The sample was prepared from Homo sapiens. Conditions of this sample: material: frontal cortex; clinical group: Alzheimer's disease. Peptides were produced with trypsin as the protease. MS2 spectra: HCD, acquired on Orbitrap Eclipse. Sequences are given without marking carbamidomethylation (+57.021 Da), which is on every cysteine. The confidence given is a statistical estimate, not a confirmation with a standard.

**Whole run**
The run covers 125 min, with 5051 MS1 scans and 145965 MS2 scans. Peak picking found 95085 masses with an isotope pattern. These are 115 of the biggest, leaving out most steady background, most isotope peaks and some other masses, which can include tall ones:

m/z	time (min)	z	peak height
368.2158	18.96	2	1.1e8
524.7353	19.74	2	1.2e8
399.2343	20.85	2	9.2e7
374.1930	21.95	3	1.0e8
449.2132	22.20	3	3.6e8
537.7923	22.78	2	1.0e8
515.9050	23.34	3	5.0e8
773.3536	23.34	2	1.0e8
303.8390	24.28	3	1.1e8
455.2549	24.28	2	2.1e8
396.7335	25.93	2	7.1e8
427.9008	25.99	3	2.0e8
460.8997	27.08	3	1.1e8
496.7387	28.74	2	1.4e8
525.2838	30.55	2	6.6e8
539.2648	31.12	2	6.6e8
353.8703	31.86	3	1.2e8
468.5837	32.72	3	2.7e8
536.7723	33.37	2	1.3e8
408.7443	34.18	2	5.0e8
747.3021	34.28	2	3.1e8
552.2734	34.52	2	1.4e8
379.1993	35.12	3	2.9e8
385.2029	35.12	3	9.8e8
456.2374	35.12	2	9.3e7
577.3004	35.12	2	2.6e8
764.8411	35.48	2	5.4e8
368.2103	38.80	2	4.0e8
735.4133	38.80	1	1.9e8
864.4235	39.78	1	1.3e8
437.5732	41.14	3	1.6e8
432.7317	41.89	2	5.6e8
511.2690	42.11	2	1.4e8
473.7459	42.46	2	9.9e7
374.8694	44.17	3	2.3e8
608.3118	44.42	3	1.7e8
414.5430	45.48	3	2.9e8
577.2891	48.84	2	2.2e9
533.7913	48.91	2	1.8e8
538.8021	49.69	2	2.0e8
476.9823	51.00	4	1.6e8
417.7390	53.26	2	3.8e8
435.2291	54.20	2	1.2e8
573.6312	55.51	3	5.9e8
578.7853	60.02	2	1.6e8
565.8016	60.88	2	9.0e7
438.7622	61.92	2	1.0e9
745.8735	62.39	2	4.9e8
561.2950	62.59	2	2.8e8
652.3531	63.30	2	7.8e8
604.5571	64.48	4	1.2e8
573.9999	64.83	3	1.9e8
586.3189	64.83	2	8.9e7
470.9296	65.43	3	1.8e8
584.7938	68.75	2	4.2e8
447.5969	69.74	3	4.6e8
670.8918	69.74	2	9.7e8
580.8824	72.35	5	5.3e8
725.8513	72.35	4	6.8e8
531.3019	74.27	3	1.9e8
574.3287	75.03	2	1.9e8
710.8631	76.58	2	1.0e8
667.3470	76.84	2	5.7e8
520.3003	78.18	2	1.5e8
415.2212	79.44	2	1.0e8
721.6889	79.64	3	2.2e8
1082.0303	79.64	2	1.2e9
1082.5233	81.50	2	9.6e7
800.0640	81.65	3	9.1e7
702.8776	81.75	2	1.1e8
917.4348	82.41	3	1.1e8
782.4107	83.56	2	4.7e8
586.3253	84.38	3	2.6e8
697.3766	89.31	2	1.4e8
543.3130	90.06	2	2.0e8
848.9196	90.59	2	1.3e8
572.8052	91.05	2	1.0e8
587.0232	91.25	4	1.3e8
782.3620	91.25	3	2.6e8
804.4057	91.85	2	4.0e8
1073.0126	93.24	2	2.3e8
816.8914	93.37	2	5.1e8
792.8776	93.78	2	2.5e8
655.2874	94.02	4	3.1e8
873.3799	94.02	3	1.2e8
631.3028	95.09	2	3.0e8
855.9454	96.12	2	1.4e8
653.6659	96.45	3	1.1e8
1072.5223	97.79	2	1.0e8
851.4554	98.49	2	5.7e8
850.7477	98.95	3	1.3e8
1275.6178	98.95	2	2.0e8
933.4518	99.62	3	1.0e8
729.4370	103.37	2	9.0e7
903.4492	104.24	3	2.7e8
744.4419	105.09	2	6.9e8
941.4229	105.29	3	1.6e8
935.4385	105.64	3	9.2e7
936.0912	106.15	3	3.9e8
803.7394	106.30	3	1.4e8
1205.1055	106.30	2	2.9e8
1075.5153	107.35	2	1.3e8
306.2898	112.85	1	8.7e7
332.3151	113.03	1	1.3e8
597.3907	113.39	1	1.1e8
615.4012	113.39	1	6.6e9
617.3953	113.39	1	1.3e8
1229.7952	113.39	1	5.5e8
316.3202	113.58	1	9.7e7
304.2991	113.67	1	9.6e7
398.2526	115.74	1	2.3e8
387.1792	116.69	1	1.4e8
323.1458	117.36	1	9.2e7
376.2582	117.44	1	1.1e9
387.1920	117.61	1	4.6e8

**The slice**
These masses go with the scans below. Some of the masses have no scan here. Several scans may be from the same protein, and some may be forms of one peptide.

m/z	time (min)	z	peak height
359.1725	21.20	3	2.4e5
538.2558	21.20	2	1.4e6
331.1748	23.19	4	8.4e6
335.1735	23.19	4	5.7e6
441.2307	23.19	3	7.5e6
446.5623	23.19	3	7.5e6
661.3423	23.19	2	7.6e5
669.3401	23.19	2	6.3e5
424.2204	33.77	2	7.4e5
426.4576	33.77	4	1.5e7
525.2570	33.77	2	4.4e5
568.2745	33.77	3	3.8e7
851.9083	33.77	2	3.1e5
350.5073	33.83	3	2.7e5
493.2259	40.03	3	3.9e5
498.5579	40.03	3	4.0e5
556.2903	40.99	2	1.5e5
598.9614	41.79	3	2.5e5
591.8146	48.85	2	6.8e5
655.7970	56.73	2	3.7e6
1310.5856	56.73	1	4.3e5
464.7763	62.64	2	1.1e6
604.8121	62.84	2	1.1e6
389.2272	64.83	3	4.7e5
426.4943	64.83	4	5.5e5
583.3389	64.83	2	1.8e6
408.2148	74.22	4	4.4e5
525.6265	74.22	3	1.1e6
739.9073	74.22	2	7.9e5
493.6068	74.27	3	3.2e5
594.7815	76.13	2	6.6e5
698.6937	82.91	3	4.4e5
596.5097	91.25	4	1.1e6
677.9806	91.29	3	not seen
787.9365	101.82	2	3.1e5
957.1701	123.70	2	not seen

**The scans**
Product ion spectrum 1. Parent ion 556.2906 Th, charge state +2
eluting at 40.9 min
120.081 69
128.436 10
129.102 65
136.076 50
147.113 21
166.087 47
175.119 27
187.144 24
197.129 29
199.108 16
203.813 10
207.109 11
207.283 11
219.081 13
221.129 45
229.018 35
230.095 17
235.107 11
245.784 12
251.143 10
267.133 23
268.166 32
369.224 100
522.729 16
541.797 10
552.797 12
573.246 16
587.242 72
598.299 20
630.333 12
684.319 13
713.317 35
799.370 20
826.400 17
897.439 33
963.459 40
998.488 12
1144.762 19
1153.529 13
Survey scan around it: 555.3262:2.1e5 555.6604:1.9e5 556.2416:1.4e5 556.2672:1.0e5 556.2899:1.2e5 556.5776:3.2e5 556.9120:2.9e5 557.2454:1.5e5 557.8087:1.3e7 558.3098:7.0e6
Fragment assignments:
- 175.119: y1
- 369.224: y3
- 598.299: y6
- 713.317: y7
- 826.400: y8
- 897.439: y9
- 998.488: y10
- 197.129: b2-H2O
- 268.166: b3-H2O
- 187.144: a2
Sequences that fit:
  ITALDGGDPPR (fair, 70%)
  LTALDGGDPPR (speculative, 25%)
These differ only by I and L, which have the same mass.
Protein: Protocadherin-19 (PCDH19, Q8TAB3) (or a close relative)

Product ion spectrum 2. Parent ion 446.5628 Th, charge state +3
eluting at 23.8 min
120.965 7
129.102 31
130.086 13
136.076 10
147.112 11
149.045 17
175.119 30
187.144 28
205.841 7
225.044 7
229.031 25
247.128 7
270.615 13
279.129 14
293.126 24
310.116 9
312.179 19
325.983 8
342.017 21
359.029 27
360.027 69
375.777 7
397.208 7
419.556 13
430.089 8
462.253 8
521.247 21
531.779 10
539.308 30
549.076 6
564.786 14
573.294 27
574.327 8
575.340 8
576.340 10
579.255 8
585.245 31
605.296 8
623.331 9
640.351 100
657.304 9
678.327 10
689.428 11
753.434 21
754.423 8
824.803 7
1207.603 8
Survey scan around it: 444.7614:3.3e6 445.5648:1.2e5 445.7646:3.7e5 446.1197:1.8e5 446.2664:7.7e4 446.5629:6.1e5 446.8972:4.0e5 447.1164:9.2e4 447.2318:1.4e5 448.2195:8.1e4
Fragment assignments:
- 175.119: y1
- 312.179: y2
- 539.308: y4
- 640.351: y5
- 753.434: y6
- 531.779: y9++
- 605.296: y10++
- 585.245: b5
- 293.126: b5++
- 623.331: y5-NH3
- 573.294: y10-CH4SO++
- 521.247: b5-CH4SO
- 310.116: int. GDH
Sequences that fit:
  KM(ox)GDHLTNLHR (firm, 99%)
Protein: Ferritin light chain (FTL, P02792)

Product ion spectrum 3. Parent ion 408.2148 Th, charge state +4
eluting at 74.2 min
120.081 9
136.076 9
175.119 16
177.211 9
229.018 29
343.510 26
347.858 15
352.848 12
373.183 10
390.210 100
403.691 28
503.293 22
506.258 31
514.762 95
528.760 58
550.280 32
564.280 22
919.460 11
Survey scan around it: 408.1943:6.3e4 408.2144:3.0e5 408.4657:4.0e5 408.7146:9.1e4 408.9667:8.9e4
Fragment assignments:
- 175.119: y1
- 390.210: y4
- 503.293: y5
- 506.258: y14+++
- 919.460: b8
- 528.760: b9++
- 564.280: b10++
- 373.183: y4-NH3
Sequences that fit:
  LNQALLDLHALGSAR and a calcium ion in place of two protons (+37.947 Da), position not fixed by the fragments (tentative, 40%)
Protein: Ferritin light chain (FTL, P02792), if the peptide is right

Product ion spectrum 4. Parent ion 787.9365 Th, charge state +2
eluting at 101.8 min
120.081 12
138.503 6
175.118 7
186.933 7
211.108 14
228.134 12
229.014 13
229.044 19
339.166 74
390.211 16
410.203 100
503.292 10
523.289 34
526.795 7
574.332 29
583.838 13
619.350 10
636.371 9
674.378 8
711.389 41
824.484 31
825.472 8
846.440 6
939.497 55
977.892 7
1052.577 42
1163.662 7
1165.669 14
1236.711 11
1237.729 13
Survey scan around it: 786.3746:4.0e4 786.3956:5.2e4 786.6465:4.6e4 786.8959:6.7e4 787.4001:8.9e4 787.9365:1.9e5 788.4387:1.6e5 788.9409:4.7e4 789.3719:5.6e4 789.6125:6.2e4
Fragment assignments:
- 175.118: y1
- 390.211: y4
- 503.292: y5
- 574.332: y6
- 711.389: y7
- 824.484: y8
- 939.497: y9
- 1052.577: y10
- 526.795: y10++
- 1165.669: y11
- 1236.711: y12
- 674.378: y13++
- 228.134: b2
- 339.166: b3
- 410.203: b4
- 523.289: b5
- 636.371: b6
- 211.108: b2-NH3
- 619.350: b6-NH3
Sequences that fit:
  LNQ(-nh3)ALLDLHALGSAR (fair, 70%)
  LN(-nh3)QALLDLHALGSAR (speculative, 5%)
These differ only in where the modification sits.
Protein: Ferritin light chain (FTL, P02792), if the peptide is right

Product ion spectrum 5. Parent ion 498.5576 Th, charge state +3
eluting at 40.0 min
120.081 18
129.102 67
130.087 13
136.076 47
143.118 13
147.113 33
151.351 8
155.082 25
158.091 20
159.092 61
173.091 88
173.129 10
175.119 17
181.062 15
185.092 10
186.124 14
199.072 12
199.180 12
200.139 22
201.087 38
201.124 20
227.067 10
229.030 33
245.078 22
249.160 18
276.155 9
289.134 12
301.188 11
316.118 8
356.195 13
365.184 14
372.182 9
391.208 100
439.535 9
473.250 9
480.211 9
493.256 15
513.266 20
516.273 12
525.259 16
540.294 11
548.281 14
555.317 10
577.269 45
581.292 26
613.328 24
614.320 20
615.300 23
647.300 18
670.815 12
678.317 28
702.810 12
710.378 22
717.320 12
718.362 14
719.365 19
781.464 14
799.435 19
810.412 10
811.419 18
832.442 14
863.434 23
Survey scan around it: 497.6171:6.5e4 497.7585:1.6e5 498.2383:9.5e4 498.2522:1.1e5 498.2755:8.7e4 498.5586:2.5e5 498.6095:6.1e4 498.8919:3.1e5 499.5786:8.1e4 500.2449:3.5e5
Fragment assignments:
- 147.113: y1
- 365.184: y3
- 480.211: y4
- 577.269: y5
- 289.134: y5++
- 678.317: y6
- 863.434: y8
- 525.259: y9++
- 647.300: y11++
- 201.087: b2
- 316.118: b3
- 129.102: y1-H2O
- 130.087: y1-NH3
- 301.188: y3-CH4SO
- 513.266: y5-CH4SO
- 614.320: y6-CH4SO
- 799.435: y8-CH4SO
- 702.810: y12-H2O++
- 173.091: a2
- 473.250: int. WGKT
- 159.092: W immonium
Sequences that fit:
  AEDEWGKTPDAM(ox)K (firm, 99%)
Protein: Ferritin light chain (FTL, P02792)

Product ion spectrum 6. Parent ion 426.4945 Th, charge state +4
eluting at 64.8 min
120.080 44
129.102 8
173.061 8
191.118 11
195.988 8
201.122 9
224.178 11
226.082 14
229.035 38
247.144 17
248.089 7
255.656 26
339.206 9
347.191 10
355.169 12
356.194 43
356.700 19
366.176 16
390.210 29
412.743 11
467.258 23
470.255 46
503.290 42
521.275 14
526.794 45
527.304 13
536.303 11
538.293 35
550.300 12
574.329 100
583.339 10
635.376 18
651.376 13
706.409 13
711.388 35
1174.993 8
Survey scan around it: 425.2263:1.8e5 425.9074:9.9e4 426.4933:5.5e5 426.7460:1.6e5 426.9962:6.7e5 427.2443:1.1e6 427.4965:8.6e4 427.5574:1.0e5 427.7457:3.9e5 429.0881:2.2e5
Fragment assignments:
- 390.210: y4
- 503.290: y5
- 574.329: y6
- 711.388: y7
- 356.194: y7++
- 412.743: y8++
- 470.255: y9++
- 526.794: y10++
- 583.339: y11++
- 339.206: b3
- 467.258: b4
- 538.293: b5
- 651.376: b6
- 347.191: y7-H2O++
- 224.178: b2-H2O
- 521.275: b5-NH3
- 226.082: int. N(-nh3)Q
- 366.176: int. DLH
Sequences that fit:
  KLN(-nh3)QALLDLHALGSAR (tentative, 55%)
  KLNQ(-nh3)ALLDLHALGSAR (speculative, 15%)
These differ only in where the modification sits.
Protein: Ferritin light chain (FTL, P02792), if the peptide is right

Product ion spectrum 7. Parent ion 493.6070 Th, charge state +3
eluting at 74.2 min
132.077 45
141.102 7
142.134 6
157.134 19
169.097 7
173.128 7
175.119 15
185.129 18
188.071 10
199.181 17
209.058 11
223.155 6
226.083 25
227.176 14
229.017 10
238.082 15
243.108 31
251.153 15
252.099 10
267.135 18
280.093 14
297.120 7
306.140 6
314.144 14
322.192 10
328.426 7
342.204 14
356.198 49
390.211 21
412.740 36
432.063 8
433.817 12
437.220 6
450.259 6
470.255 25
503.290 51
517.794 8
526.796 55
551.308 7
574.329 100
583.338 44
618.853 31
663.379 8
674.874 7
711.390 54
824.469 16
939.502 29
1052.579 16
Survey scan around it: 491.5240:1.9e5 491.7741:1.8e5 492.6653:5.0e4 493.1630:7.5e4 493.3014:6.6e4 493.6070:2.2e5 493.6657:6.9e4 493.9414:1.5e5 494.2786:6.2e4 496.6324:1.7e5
Fragment assignments:
- 175.119: y1
- 390.211: y4
- 503.290: y5
- 574.329: y6
- 711.390: y7
- 356.198: y7++
- 824.469: y8
- 412.740: y8++
- 939.502: y9
- 470.255: y9++
- 1052.579: y10
- 526.796: y10++
- 583.338: y11++
- 618.853: y12++
- 243.108: b2
- 314.144: b3
- 517.794: y10-H2O++
- 226.083: b2-NH3
- 297.120: b3-NH3
- 157.134: int. AL-CO
- 185.129: int. AL
- 199.181: int. LL-CO
- 227.176: int. LL
- 342.204: int. LLD
Sequences that fit:
  NQALLDLHALGSAR (firm, 99%)
Protein: Ferritin light chain (FTL, P02792)

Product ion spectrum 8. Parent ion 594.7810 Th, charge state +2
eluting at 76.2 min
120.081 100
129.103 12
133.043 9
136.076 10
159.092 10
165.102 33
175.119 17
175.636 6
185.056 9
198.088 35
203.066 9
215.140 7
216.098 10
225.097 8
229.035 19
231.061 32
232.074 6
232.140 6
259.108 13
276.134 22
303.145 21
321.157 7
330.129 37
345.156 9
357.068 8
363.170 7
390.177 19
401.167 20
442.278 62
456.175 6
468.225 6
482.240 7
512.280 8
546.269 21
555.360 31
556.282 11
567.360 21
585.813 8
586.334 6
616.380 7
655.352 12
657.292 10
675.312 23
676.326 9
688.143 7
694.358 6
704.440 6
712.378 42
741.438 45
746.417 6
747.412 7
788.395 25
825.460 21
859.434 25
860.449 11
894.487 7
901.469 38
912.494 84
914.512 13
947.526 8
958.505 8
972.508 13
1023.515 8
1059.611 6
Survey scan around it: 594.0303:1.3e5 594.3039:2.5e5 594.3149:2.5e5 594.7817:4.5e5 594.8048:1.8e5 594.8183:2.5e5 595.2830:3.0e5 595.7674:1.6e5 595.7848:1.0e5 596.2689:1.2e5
Fragment assignments:
- 303.145: y2
- 390.177: y3
- 546.269: y5
- 675.312: y6
- 788.395: y7
- 859.434: y8
- 958.505: y9
- 231.061: b2
- 330.129: b3
- 401.167: b4
- 657.292: y6-H2O
- 203.066: a2
- 120.081: F immonium
Sequences that fit:
  DDVALEGVSHF (firm, 99%)
Protein: Ferritin light chain (FTL, P02792)

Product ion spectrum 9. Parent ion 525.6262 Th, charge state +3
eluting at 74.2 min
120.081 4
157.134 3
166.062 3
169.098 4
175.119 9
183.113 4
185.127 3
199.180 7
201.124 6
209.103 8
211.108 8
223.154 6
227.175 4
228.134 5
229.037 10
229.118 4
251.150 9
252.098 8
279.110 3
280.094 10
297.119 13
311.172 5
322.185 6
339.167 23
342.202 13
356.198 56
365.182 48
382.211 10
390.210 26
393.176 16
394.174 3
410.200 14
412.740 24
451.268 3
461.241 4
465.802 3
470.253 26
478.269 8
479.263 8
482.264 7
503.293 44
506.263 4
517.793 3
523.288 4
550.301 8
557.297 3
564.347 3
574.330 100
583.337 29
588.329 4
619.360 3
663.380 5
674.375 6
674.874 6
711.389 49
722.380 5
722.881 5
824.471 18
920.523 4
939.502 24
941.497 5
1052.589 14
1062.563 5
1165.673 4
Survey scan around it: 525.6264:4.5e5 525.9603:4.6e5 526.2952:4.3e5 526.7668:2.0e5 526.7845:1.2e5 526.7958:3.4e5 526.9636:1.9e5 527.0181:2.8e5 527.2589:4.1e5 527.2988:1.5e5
Compared with scan 7, the neutral mass is about 96.06 Da heavier. Recurring here: scan 7's y7, y7++, y8, y8++, y9, y9++, y10 and y11++. Moved by the same mass: scan 7's b2 to 339.167 (b3 here), b3 to 410.200 (b4 here).
Fragment assignments:
- 175.119: y1
- 390.210: y4
- 503.293: y5
- 574.330: y6
- 711.389: y7
- 356.198: y7++
- 824.471: y8
- 412.740: y8++
- 939.502: y9
- 470.253: y9++
- 1052.589: y10
- 1165.673: y11
- 583.337: y11++
- 674.375: y13++
- 228.134: b2
- 339.167: b3
- 410.200: b4
- 523.288: b5
- 557.297: y6-NH3
- 517.793: y10-H2O++
- 722.380: y14-H2O++
- 722.881: y14-NH3++
- 211.108: b2-NH3
- 393.176: b4-NH3
- 506.263: b5-NH3
- 311.172: a3
- 382.211: a4
- 157.134: int. AL-CO
- 185.127: int. AL
- 199.180: int. LL-CO
- 201.124: int. LD-CO
- 209.103: int. HA
- 223.154: int. LH-CO
- 227.175: int. LL
- 229.118: int. LD
- 251.150: int. LH
- 297.119: int. NQ(-nh3)A
- 322.185: int. LHA
- 342.202: int. LLD
- 479.263: int. LDLH
- 674.874: y13++ iso1
Sequences that fit:
  LNQ(-nh3)ALLDLHALGSAR (fair, 75%)
Protein: Ferritin light chain (FTL, P02792), if the peptide is right

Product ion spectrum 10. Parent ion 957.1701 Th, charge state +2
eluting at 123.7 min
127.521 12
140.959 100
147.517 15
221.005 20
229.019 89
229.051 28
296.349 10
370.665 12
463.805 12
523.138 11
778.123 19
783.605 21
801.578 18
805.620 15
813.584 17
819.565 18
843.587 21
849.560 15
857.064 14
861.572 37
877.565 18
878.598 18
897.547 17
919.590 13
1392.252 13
Fragment assignments: -
Sequences that fit: not identified

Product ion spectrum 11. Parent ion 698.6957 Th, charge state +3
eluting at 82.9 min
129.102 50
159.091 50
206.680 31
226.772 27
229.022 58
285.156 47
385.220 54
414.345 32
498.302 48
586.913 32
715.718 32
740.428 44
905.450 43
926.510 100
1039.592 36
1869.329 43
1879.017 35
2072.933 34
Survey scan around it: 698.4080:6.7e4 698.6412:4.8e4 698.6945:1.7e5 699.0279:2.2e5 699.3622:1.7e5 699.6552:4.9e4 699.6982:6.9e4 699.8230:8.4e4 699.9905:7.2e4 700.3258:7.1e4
Fragment assignments:
- 385.220: y3
- 498.302: y4
- 740.428: y6
- 926.510: y7
- 1039.592: y8
- 905.450: y16++
- 285.156: b3
- 129.102: y1-H2O
- 159.091: W immonium
Sequences that fit:
  LGNPAGTENNSIWELIHTK (good, 90%)
Protein: Rho guanine nucleotide exchange factor TIAM2 (TIAM2, Q8IVF5)

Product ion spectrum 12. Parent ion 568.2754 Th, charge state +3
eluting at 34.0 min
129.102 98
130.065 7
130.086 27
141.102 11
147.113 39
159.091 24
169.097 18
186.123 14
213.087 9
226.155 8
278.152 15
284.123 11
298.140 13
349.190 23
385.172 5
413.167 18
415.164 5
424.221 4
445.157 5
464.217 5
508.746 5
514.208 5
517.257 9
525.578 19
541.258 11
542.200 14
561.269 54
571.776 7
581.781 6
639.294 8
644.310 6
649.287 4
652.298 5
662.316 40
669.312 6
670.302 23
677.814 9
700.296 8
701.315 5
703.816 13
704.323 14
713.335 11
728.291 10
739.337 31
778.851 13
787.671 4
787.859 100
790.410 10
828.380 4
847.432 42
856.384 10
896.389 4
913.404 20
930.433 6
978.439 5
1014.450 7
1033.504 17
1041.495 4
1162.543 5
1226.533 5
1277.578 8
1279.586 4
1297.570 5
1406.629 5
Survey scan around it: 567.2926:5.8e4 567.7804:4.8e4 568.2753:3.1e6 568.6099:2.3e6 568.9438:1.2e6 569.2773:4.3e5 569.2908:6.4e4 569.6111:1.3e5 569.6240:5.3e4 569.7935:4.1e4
Fragment assignments:
- 147.113: y1
- 278.152: y2
- 349.190: y3
- 464.217: y4
- 561.269: y5
- 662.316: y6
- 790.410: y7
- 847.432: y8
- 424.221: y8++
- 1033.504: y9
- 517.257: y9++
- 1162.543: y10
- 581.781: y10++
- 1277.578: y11
- 639.294: y11++
- 1406.629: y12
- 703.816: y12++
- 739.337: y13++
- 787.859: y14++
- 525.578: y14+++
- 226.155: b2
- 541.258: b5
- 670.302: b6
- 856.384: b7
- 913.404: b8
- 1041.495: b9
- 571.776: b10++
- 677.814: b12++
- 713.335: b13++
- 778.851: b14++
- 129.102: y1-H2O
- 130.086: y1-NH3
- 644.310: y6-H2O
- 508.746: y9-NH3++
- 652.298: b6-H2O
- 704.323: b13-H2O++
- 141.102: int. PA-CO
- 169.097: int. PA
- 186.123: int. GK
- 213.087: int. PD
- 284.123: int. PDA
- 298.140: int. PAE
- 385.172: int. TPDA
- 413.167: int. PAED
- 415.164: int. PDAM
- 445.157: int. AEDE
- 728.291: int. PAEDEW
- 159.091: W immonium
Sequences that fit:
  KPAEDEWGKTPDAMK (firm, 99%)
Protein: Ferritin light chain (FTL, P02792)

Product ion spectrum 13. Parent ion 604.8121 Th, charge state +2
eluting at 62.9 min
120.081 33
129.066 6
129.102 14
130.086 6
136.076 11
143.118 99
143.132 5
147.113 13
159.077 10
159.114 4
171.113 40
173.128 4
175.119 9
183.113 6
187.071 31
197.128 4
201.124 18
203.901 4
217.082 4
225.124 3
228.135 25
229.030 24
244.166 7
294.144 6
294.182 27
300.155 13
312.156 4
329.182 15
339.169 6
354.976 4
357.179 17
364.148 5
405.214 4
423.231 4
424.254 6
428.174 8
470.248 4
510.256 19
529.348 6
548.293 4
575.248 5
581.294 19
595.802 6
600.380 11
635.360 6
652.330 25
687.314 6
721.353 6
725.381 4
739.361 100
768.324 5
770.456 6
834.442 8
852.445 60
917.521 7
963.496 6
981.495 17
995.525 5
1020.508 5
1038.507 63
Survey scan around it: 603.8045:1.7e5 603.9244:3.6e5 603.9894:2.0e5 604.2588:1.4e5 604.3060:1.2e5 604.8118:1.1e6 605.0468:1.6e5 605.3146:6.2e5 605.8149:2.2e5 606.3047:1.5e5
Fragment assignments:
- 147.113: y1
- 294.182: y2
- 423.231: y3
- 510.256: y4
- 581.294: y5
- 652.330: y6
- 739.361: y7
- 852.445: y8
- 981.495: y9
- 1038.507: y10
- 171.113: b2
- 228.135: b3
- 357.179: b4
- 129.102: y1-H2O
- 130.086: y1-NH3
- 405.214: y3-H2O
- 721.353: y7-H2O
- 834.442: y8-H2O
- 1020.508: y10-H2O
- 339.169: b4-H2O
- 143.118: a2
- 329.182: a4
- 595.802: precursor-H2O++
- 159.077: int. SA
- 173.128: int. IS-CO
- 183.113: int. IS-H2O
- 187.071: int. GE
- 201.124: int. IS
- 217.082: int. SE
- 300.155: int. LGE
- 364.148: int. SEF
- 120.081: F immonium
Sequences that fit:
  GLGEISAASEFK (firm, 99%)
Protein: Neural cell adhesion molecule 1 (NCAM1, P13591)

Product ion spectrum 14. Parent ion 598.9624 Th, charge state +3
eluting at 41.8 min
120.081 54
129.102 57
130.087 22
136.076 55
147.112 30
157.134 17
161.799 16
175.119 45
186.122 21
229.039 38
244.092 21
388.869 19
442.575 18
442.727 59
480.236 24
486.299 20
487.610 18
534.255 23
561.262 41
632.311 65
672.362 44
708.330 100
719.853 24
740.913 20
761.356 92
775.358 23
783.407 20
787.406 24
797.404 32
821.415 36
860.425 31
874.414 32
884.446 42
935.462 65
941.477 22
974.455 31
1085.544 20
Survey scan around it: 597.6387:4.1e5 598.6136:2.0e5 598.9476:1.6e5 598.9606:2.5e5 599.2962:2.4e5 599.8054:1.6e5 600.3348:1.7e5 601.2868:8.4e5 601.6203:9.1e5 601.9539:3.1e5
Fragment assignments:
- 175.119: y1
- 632.311: y5
- 761.356: y6
- 860.425: y7
- 974.455: y8
- 561.262: b5
- 708.330: b6
- 821.415: b7
- 935.462: b8
- 244.092: int. EN
- 120.081: F immonium
Sequences that fit:
  RSESTFLNVENQNTR (firm, 99%)
Protein: Protocadherin-19 (PCDH19, Q8TAB3)

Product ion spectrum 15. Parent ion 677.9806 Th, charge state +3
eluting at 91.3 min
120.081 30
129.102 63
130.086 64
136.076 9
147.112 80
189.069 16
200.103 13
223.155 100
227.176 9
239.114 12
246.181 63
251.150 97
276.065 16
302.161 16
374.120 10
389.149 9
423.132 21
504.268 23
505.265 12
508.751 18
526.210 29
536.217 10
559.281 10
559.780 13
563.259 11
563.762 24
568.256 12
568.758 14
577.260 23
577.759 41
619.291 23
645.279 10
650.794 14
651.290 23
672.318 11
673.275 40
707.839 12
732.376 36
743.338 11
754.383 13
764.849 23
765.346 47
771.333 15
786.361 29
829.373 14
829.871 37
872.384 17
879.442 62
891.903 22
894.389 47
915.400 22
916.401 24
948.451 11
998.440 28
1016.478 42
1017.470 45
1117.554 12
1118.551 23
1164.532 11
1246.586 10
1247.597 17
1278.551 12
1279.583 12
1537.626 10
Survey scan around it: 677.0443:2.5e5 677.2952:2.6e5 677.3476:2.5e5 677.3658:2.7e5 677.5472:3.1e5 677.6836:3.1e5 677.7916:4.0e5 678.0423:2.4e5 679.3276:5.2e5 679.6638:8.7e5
Fragment assignments:
- 147.112: y1
- 246.181: y2
- 504.268: y4
- 619.291: y5
- 732.376: y6
- 879.442: y7
- 508.751: y8++
- 1117.554: y9
- 559.281: y9++
- 1246.586: y10
- 251.150: b2
- 526.210: b4
- 673.275: b5
- 786.361: b6
- 915.400: b7
- 577.260: b9++
- 650.794: b10++
- 764.849: b12++
- 829.373: b13++
- 129.102: y1-H2O
- 130.086: y1-NH3
- 998.440: b8-H2O
- 568.256: b9-H2O++
- 223.155: a2
- 645.279: a5
- 672.318: precursor-NH3+++
- 1016.478: precursor++
- 239.114: int. TH
- 276.065: int. CD
- 374.120: int. DEE
- 389.149: int. LCD
- 423.132: int. CDF
- 536.217: int. LCDF
- 120.081: F immonium
- 559.780: y9++ iso1
- 568.758: b9-H2O++ iso1
- 916.401: b7 iso1
Sequences that fit:
  HLCDFLETHFLDEEVK (good, 90%)
Protein: Ferritin light chain (FTL, P02792)

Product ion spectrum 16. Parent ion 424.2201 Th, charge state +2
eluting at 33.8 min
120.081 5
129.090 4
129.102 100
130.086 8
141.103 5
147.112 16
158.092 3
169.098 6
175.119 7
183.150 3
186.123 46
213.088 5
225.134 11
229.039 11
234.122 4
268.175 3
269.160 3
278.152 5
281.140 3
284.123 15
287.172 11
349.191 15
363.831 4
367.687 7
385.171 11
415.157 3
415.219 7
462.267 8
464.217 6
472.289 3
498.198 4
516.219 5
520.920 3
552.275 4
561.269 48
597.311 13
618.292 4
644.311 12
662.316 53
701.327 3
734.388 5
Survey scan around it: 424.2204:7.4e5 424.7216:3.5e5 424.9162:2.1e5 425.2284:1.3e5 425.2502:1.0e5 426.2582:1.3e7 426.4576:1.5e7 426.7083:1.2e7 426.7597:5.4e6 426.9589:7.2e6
Against scan 12, the neutral mass is about 855.38 Da lighter. The two peak together, so the shorter may have broken off the longer in the ion source. Recurring here: that scan's y1, y2, y3, y4, y5 and y6.
Fragment assignments:
- 147.112: y1
- 278.152: y2
- 349.191: y3
- 464.217: y4
- 561.269: y5
- 281.140: y5++
- 662.316: y6
- 186.123: b2
- 287.172: b3
- 701.327: b7
- 129.102: y1-H2O
- 130.086: y1-NH3
- 644.311: y6-H2O
- 169.098: b2-NH3
- 269.160: b3-H2O
- 552.275: b6-H2O
- 415.219: precursor-H2O++
- 213.088: int. PD
- 284.123: int. PDA
- 385.171: int. TPDA
Sequences that fit:
  GKTPDAMK (firm, 99%)
Protein: Ferritin light chain (FTL, P02792)

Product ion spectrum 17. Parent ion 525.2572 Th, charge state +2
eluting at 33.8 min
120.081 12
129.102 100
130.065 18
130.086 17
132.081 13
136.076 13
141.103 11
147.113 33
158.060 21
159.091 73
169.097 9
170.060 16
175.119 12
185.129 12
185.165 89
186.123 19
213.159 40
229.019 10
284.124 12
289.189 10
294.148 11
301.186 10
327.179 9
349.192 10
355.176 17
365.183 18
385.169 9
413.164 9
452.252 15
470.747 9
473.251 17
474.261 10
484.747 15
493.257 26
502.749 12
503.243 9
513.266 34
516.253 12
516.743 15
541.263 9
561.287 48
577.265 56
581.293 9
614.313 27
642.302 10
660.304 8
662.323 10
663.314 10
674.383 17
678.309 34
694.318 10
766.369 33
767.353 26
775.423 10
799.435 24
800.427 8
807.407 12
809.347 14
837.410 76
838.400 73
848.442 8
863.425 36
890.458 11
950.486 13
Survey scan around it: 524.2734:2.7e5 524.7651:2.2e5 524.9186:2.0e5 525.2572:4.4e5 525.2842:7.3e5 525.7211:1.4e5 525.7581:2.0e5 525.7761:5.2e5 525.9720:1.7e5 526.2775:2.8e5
Relative to scan 5, this peptide measures about 444.15 Da lighter. Recurring here: that scan's y1, y3, y5, y6 and y8.
Fragment assignments:
- 147.113: y1
- 294.148: y2
- 365.183: y3
- 577.265: y5
- 678.309: y6
- 863.425: y8
- 473.251: b4
- 129.102: y1-H2O
- 130.086: y1-NH3
- 301.186: y3-CH4SO
- 513.266: y5-CH4SO
- 614.313: y6-CH4SO
- 660.304: y6-H2O
- 799.435: y8-CH4SO
- 355.176: b3-NH3
- 493.257: precursor-CH4SO++
- 516.253: precursor-H2O++
- 516.743: precursor-NH3++
- 284.124: int. PDA
- 385.169: int. TPDA
- 159.091: W immonium
Sequences that fit:
  WGKTPDAM(ox)K (firm, 99%)
Protein: Ferritin light chain (FTL, P02792)

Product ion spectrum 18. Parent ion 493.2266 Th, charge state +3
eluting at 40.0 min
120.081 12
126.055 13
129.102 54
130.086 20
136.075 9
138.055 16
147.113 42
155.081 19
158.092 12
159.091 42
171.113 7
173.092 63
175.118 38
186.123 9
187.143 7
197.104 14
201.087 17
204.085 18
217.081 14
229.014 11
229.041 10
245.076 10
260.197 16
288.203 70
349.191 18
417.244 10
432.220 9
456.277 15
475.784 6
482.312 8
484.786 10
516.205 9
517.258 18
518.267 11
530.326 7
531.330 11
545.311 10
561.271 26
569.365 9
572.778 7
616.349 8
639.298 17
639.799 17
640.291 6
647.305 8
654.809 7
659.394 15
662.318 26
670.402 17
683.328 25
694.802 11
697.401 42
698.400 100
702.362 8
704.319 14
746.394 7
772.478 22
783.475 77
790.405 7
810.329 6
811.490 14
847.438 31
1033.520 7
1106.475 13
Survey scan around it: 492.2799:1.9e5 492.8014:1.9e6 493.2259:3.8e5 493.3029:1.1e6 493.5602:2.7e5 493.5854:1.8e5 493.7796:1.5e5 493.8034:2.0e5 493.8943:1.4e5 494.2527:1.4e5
Relative to scan 5, this peptide measures about 15.99 Da lighter. Shared peaks include scan 5's b2 and y1. Moved by the same mass, divided by the ion's charge: scan 5's y3 to 349.191, y5 to 561.271, y6 to 662.318, y8 to 847.438, y9++ to 517.258.
Fragment assignments:
- 147.113: y1
- 349.191: y3
- 561.271: y5
- 662.318: y6
- 790.405: y7
- 847.438: y8
- 1033.520: y9
- 517.258: y9++
- 639.298: y11++
- 201.087: b2
- 129.102: y1-H2O
- 130.086: y1-NH3
- 572.778: y10-H2O++
- 694.802: y12-H2O++
- 173.092: a2
- 159.091: W immonium
- 639.799: y11++ iso1
Sequences that fit:
  AEDEWGKTPDAMK (firm, 99%)
Protein: Ferritin light chain (FTL, P02792)

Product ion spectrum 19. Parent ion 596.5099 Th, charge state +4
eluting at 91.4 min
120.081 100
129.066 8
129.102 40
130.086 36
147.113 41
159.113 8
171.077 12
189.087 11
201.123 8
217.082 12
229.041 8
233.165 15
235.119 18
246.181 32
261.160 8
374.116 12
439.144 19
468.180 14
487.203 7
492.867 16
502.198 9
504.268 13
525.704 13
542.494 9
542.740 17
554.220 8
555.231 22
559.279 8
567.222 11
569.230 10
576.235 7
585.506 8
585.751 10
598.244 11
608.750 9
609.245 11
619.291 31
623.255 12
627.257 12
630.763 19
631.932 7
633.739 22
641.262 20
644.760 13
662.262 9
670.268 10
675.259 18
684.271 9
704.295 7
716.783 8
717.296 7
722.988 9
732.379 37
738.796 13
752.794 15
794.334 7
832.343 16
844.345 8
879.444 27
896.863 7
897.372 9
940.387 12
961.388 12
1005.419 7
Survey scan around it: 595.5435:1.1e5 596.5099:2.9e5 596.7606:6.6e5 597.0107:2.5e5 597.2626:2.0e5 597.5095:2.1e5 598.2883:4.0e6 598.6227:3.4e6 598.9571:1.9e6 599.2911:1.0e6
Fragment assignments: -
Sequences that fit: unidentified

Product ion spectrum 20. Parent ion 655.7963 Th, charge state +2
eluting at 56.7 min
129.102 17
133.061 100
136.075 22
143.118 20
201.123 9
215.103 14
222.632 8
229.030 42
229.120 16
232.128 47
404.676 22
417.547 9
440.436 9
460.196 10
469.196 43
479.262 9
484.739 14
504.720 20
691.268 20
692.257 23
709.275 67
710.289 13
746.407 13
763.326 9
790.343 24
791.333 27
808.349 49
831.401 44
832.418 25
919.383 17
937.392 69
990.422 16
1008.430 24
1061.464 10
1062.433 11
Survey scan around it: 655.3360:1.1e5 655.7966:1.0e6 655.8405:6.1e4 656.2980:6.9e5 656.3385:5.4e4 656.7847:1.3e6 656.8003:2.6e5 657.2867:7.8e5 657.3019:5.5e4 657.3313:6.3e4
Fragment assignments:
- 133.061: y1
- 232.128: y2
- 709.275: b6
- 808.349: b7
- 937.392: b8
- 1008.430: b9
- 215.103: y2-NH3
- 691.268: b6-H2O
- 692.257: b6-NH3
- 790.343: b7-H2O
- 919.383: b8-H2O
- 990.422: b9-H2O
- 1061.464: b10-H2O
- 1062.433: b10-NH3
- 201.123: int. VE-CO
- 229.120: int. VE
- 136.075: Y immonium
Sequences that fit:
  QNYSTDVEAAVN (firm, 99%)
Protein: Ferritin light chain (FTL, P02792)

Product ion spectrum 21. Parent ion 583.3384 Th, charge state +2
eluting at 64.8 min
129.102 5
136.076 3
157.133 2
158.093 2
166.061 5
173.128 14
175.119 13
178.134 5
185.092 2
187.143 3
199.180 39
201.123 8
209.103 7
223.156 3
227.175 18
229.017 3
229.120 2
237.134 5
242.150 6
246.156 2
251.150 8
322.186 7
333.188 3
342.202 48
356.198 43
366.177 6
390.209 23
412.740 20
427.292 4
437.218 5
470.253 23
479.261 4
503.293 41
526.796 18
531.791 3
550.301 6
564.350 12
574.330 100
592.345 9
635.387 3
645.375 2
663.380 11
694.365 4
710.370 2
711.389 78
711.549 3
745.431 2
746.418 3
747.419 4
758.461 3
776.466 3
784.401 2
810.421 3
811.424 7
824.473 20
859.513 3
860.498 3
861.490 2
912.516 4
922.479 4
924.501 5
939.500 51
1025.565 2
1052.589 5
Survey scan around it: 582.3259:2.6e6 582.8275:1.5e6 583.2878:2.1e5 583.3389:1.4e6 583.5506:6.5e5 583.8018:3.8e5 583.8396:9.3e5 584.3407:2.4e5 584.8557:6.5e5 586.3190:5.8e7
Compared with scan 7, the neutral mass is about 313.14 Da lighter. Recurring here: scan 7's y7, y7++, y8, y8++, y9, y9++, y10 and y10++.
Fragment assignments:
- 175.119: y1
- 246.156: y2
- 333.188: y3
- 390.209: y4
- 503.293: y5
- 574.330: y6
- 711.389: y7
- 356.198: y7++
- 824.473: y8
- 412.740: y8++
- 939.500: y9
- 470.253: y9++
- 1052.589: y10
- 526.796: y10++
- 227.175: b2
- 342.202: b3
- 592.345: b5
- 663.380: b6
- 776.466: b7
- 158.093: y1-NH3
- 694.365: y7-NH3
- 922.479: y9-NH3
- 645.375: b6-H2O
- 758.461: b7-H2O
- 199.180: a2
- 564.350: a5
- 635.387: a6
- 201.123: int. LD-CO
- 209.103: int. HA
- 223.156: int. LH-CO
- 229.120: int. LD
- 242.150: int. ALG
- 251.150: int. LH
- 322.186: int. LHA
- 366.177: int. DLH
- 479.261: int. LDLH
Sequences that fit:
  LLDLHALGSAR (firm, 99%)
Protein: Ferritin light chain (FTL, P02792)

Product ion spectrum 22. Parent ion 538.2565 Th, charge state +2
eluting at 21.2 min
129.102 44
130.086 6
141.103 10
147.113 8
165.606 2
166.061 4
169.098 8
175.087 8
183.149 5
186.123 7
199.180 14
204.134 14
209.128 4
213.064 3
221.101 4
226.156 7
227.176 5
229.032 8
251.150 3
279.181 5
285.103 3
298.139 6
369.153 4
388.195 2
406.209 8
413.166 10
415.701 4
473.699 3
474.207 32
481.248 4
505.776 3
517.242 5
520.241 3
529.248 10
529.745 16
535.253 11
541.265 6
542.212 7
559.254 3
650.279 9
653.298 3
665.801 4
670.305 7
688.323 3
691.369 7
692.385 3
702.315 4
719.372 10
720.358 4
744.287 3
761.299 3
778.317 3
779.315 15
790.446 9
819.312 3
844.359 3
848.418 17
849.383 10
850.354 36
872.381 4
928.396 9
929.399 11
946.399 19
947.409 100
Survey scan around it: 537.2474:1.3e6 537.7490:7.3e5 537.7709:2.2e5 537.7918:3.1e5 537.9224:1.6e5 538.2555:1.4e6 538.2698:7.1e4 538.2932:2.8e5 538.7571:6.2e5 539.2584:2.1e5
Against scan 12, the neutral mass is about 627.31 Da lighter. The peaks in common include that scan's b2, b5, b6 and y1. Shifted by that mass, divided by the ion's charge: scan 12's y9 to 406.209 (y3 here), y11 to 650.279 (y5 here), y12 to 779.315 (y6 here), y14++ to 474.207 (y8++ here).
Fragment assignments:
- 147.113: y1
- 204.134: y2
- 406.209: y3
- 535.253: y4
- 650.279: y5
- 779.315: y6
- 850.354: y7
- 947.409: y8
- 474.207: y8++
- 226.156: b2
- 541.265: b5
- 670.305: b6
- 872.381: b7
- 929.399: b8
- 129.102: y1-H2O
- 130.086: y1-NH3
- 186.123: y2-H2O
- 388.195: y3-H2O
- 517.242: y4-H2O
- 761.299: y6-H2O
- 209.128: b2-NH3
- 279.181: b3-H2O
- 529.248: precursor-H2O++
- 529.745: precursor-NH3++
- 141.103: int. PA-CO
- 169.098: int. PA
- 298.139: int. PAE
- 413.166: int. PAED
- 542.212: int. PAEDE
- 744.287: int. PAEDEW(ox)
Sequences that fit:
  KPAEDEW(ox)GK (good, 90%)
Protein: Ferritin light chain (FTL, P02792)

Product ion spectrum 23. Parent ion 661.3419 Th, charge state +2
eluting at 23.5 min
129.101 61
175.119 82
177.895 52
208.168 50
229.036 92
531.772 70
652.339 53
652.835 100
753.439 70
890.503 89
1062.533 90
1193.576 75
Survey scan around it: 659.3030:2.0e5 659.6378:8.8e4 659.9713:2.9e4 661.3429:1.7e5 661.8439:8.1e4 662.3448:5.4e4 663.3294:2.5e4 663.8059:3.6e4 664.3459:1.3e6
Against scan 2, this peptide measures about 16.00 Da lighter. The peaks in common include scan 2's y1, y6 and y9++.
Fragment assignments:
- 175.119: y1
- 753.439: y6
- 890.503: y7
- 1062.533: y9
- 531.772: y9++
- 1193.576: y10
- 652.339: precursor-H2O++
- 652.835: precursor-NH3++
Sequences that fit:
  KMGDHLTNLHR (firm, 99%)
Protein: Ferritin light chain (FTL, P02792)

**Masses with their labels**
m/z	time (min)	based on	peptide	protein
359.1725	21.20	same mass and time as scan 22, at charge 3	KPAEDEW(ox)GK	FTL
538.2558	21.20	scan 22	KPAEDEW(ox)GK	FTL
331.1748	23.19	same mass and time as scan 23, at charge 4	KMGDHLTNLHR	FTL
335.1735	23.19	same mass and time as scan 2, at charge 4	KM(ox)GDHLTNLHR	FTL
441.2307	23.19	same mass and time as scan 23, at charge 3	KMGDHLTNLHR	FTL
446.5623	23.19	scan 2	KM(ox)GDHLTNLHR	FTL
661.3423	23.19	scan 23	KMGDHLTNLHR	FTL
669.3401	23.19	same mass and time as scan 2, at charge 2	KM(ox)GDHLTNLHR	FTL
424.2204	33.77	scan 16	GKTPDAMK	FTL
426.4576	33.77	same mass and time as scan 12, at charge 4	KPAEDEWGKTPDAMK	FTL
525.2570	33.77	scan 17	WGKTPDAM(ox)K	FTL
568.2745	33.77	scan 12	KPAEDEWGKTPDAMK	FTL
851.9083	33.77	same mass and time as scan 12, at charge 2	KPAEDEWGKTPDAMK	FTL
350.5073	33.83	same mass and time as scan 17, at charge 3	WGKTPDAM(ox)K	FTL
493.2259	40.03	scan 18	AEDEWGKTPDAMK	FTL
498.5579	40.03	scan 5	AEDEWGKTPDAM(ox)K	FTL
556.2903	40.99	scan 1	ITALDGGDPPR (I or L uncertain)	PCDH19 (or a close relative)
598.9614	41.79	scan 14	RSESTFLNVENQNTR	PCDH19
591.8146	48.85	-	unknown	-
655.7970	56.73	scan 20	QNYSTDVEAAVN	FTL
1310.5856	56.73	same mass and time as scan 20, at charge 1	QNYSTDVEAAVN	FTL
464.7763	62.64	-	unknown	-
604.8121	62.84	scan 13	GLGEISAASEFK	NCAM1
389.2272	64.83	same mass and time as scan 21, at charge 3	LLDLHALGSAR	FTL
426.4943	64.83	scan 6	KLN(-nh3)QALLDLHALGSAR (uncertain)	FTL, if the peptide is right
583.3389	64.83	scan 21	LLDLHALGSAR	FTL
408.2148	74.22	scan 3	LNQALLDLHALGSAR with a calcium ion in place of two protons (+37.947 Da) (unlocalised) (only a guess)	FTL, if the peptide is right
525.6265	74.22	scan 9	LNQ(-nh3)ALLDLHALGSAR (uncertain)	FTL, if the peptide is right
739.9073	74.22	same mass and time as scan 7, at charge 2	NQALLDLHALGSAR	FTL
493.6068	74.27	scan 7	NQALLDLHALGSAR	FTL
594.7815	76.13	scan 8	DDVALEGVSHF	FTL
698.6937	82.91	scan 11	LGNPAGTENNSIWELIHTK	TIAM2
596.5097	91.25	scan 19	unknown	-
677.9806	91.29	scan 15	HLCDFLETHFLDEEVK	FTL
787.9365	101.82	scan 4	LNQ(-nh3)ALLDLHALGSAR (uncertain)	FTL, if the peptide is right
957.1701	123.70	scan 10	unknown	-

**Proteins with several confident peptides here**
- Scans 1 and 14: 2 peptides of Protocadherin-19 (PCDH19, Q8TAB3). These scans cover residues 208-218 and 827-841 of its 1148 residues. 1 of the peptides could also come from a close relative.
- Scans 2, 5, 7, 8, 12, 15, 16, 17, 18, 20, 21, 22 and 23: 11 peptides of Ferritin light chain (FTL, P02792). These scans cover residues 7-18, 41-51, 84-98, 108-121, 125-140 and 144-154 of its 175 residues. Scans 3, 4, 6 and 9 may belong here too.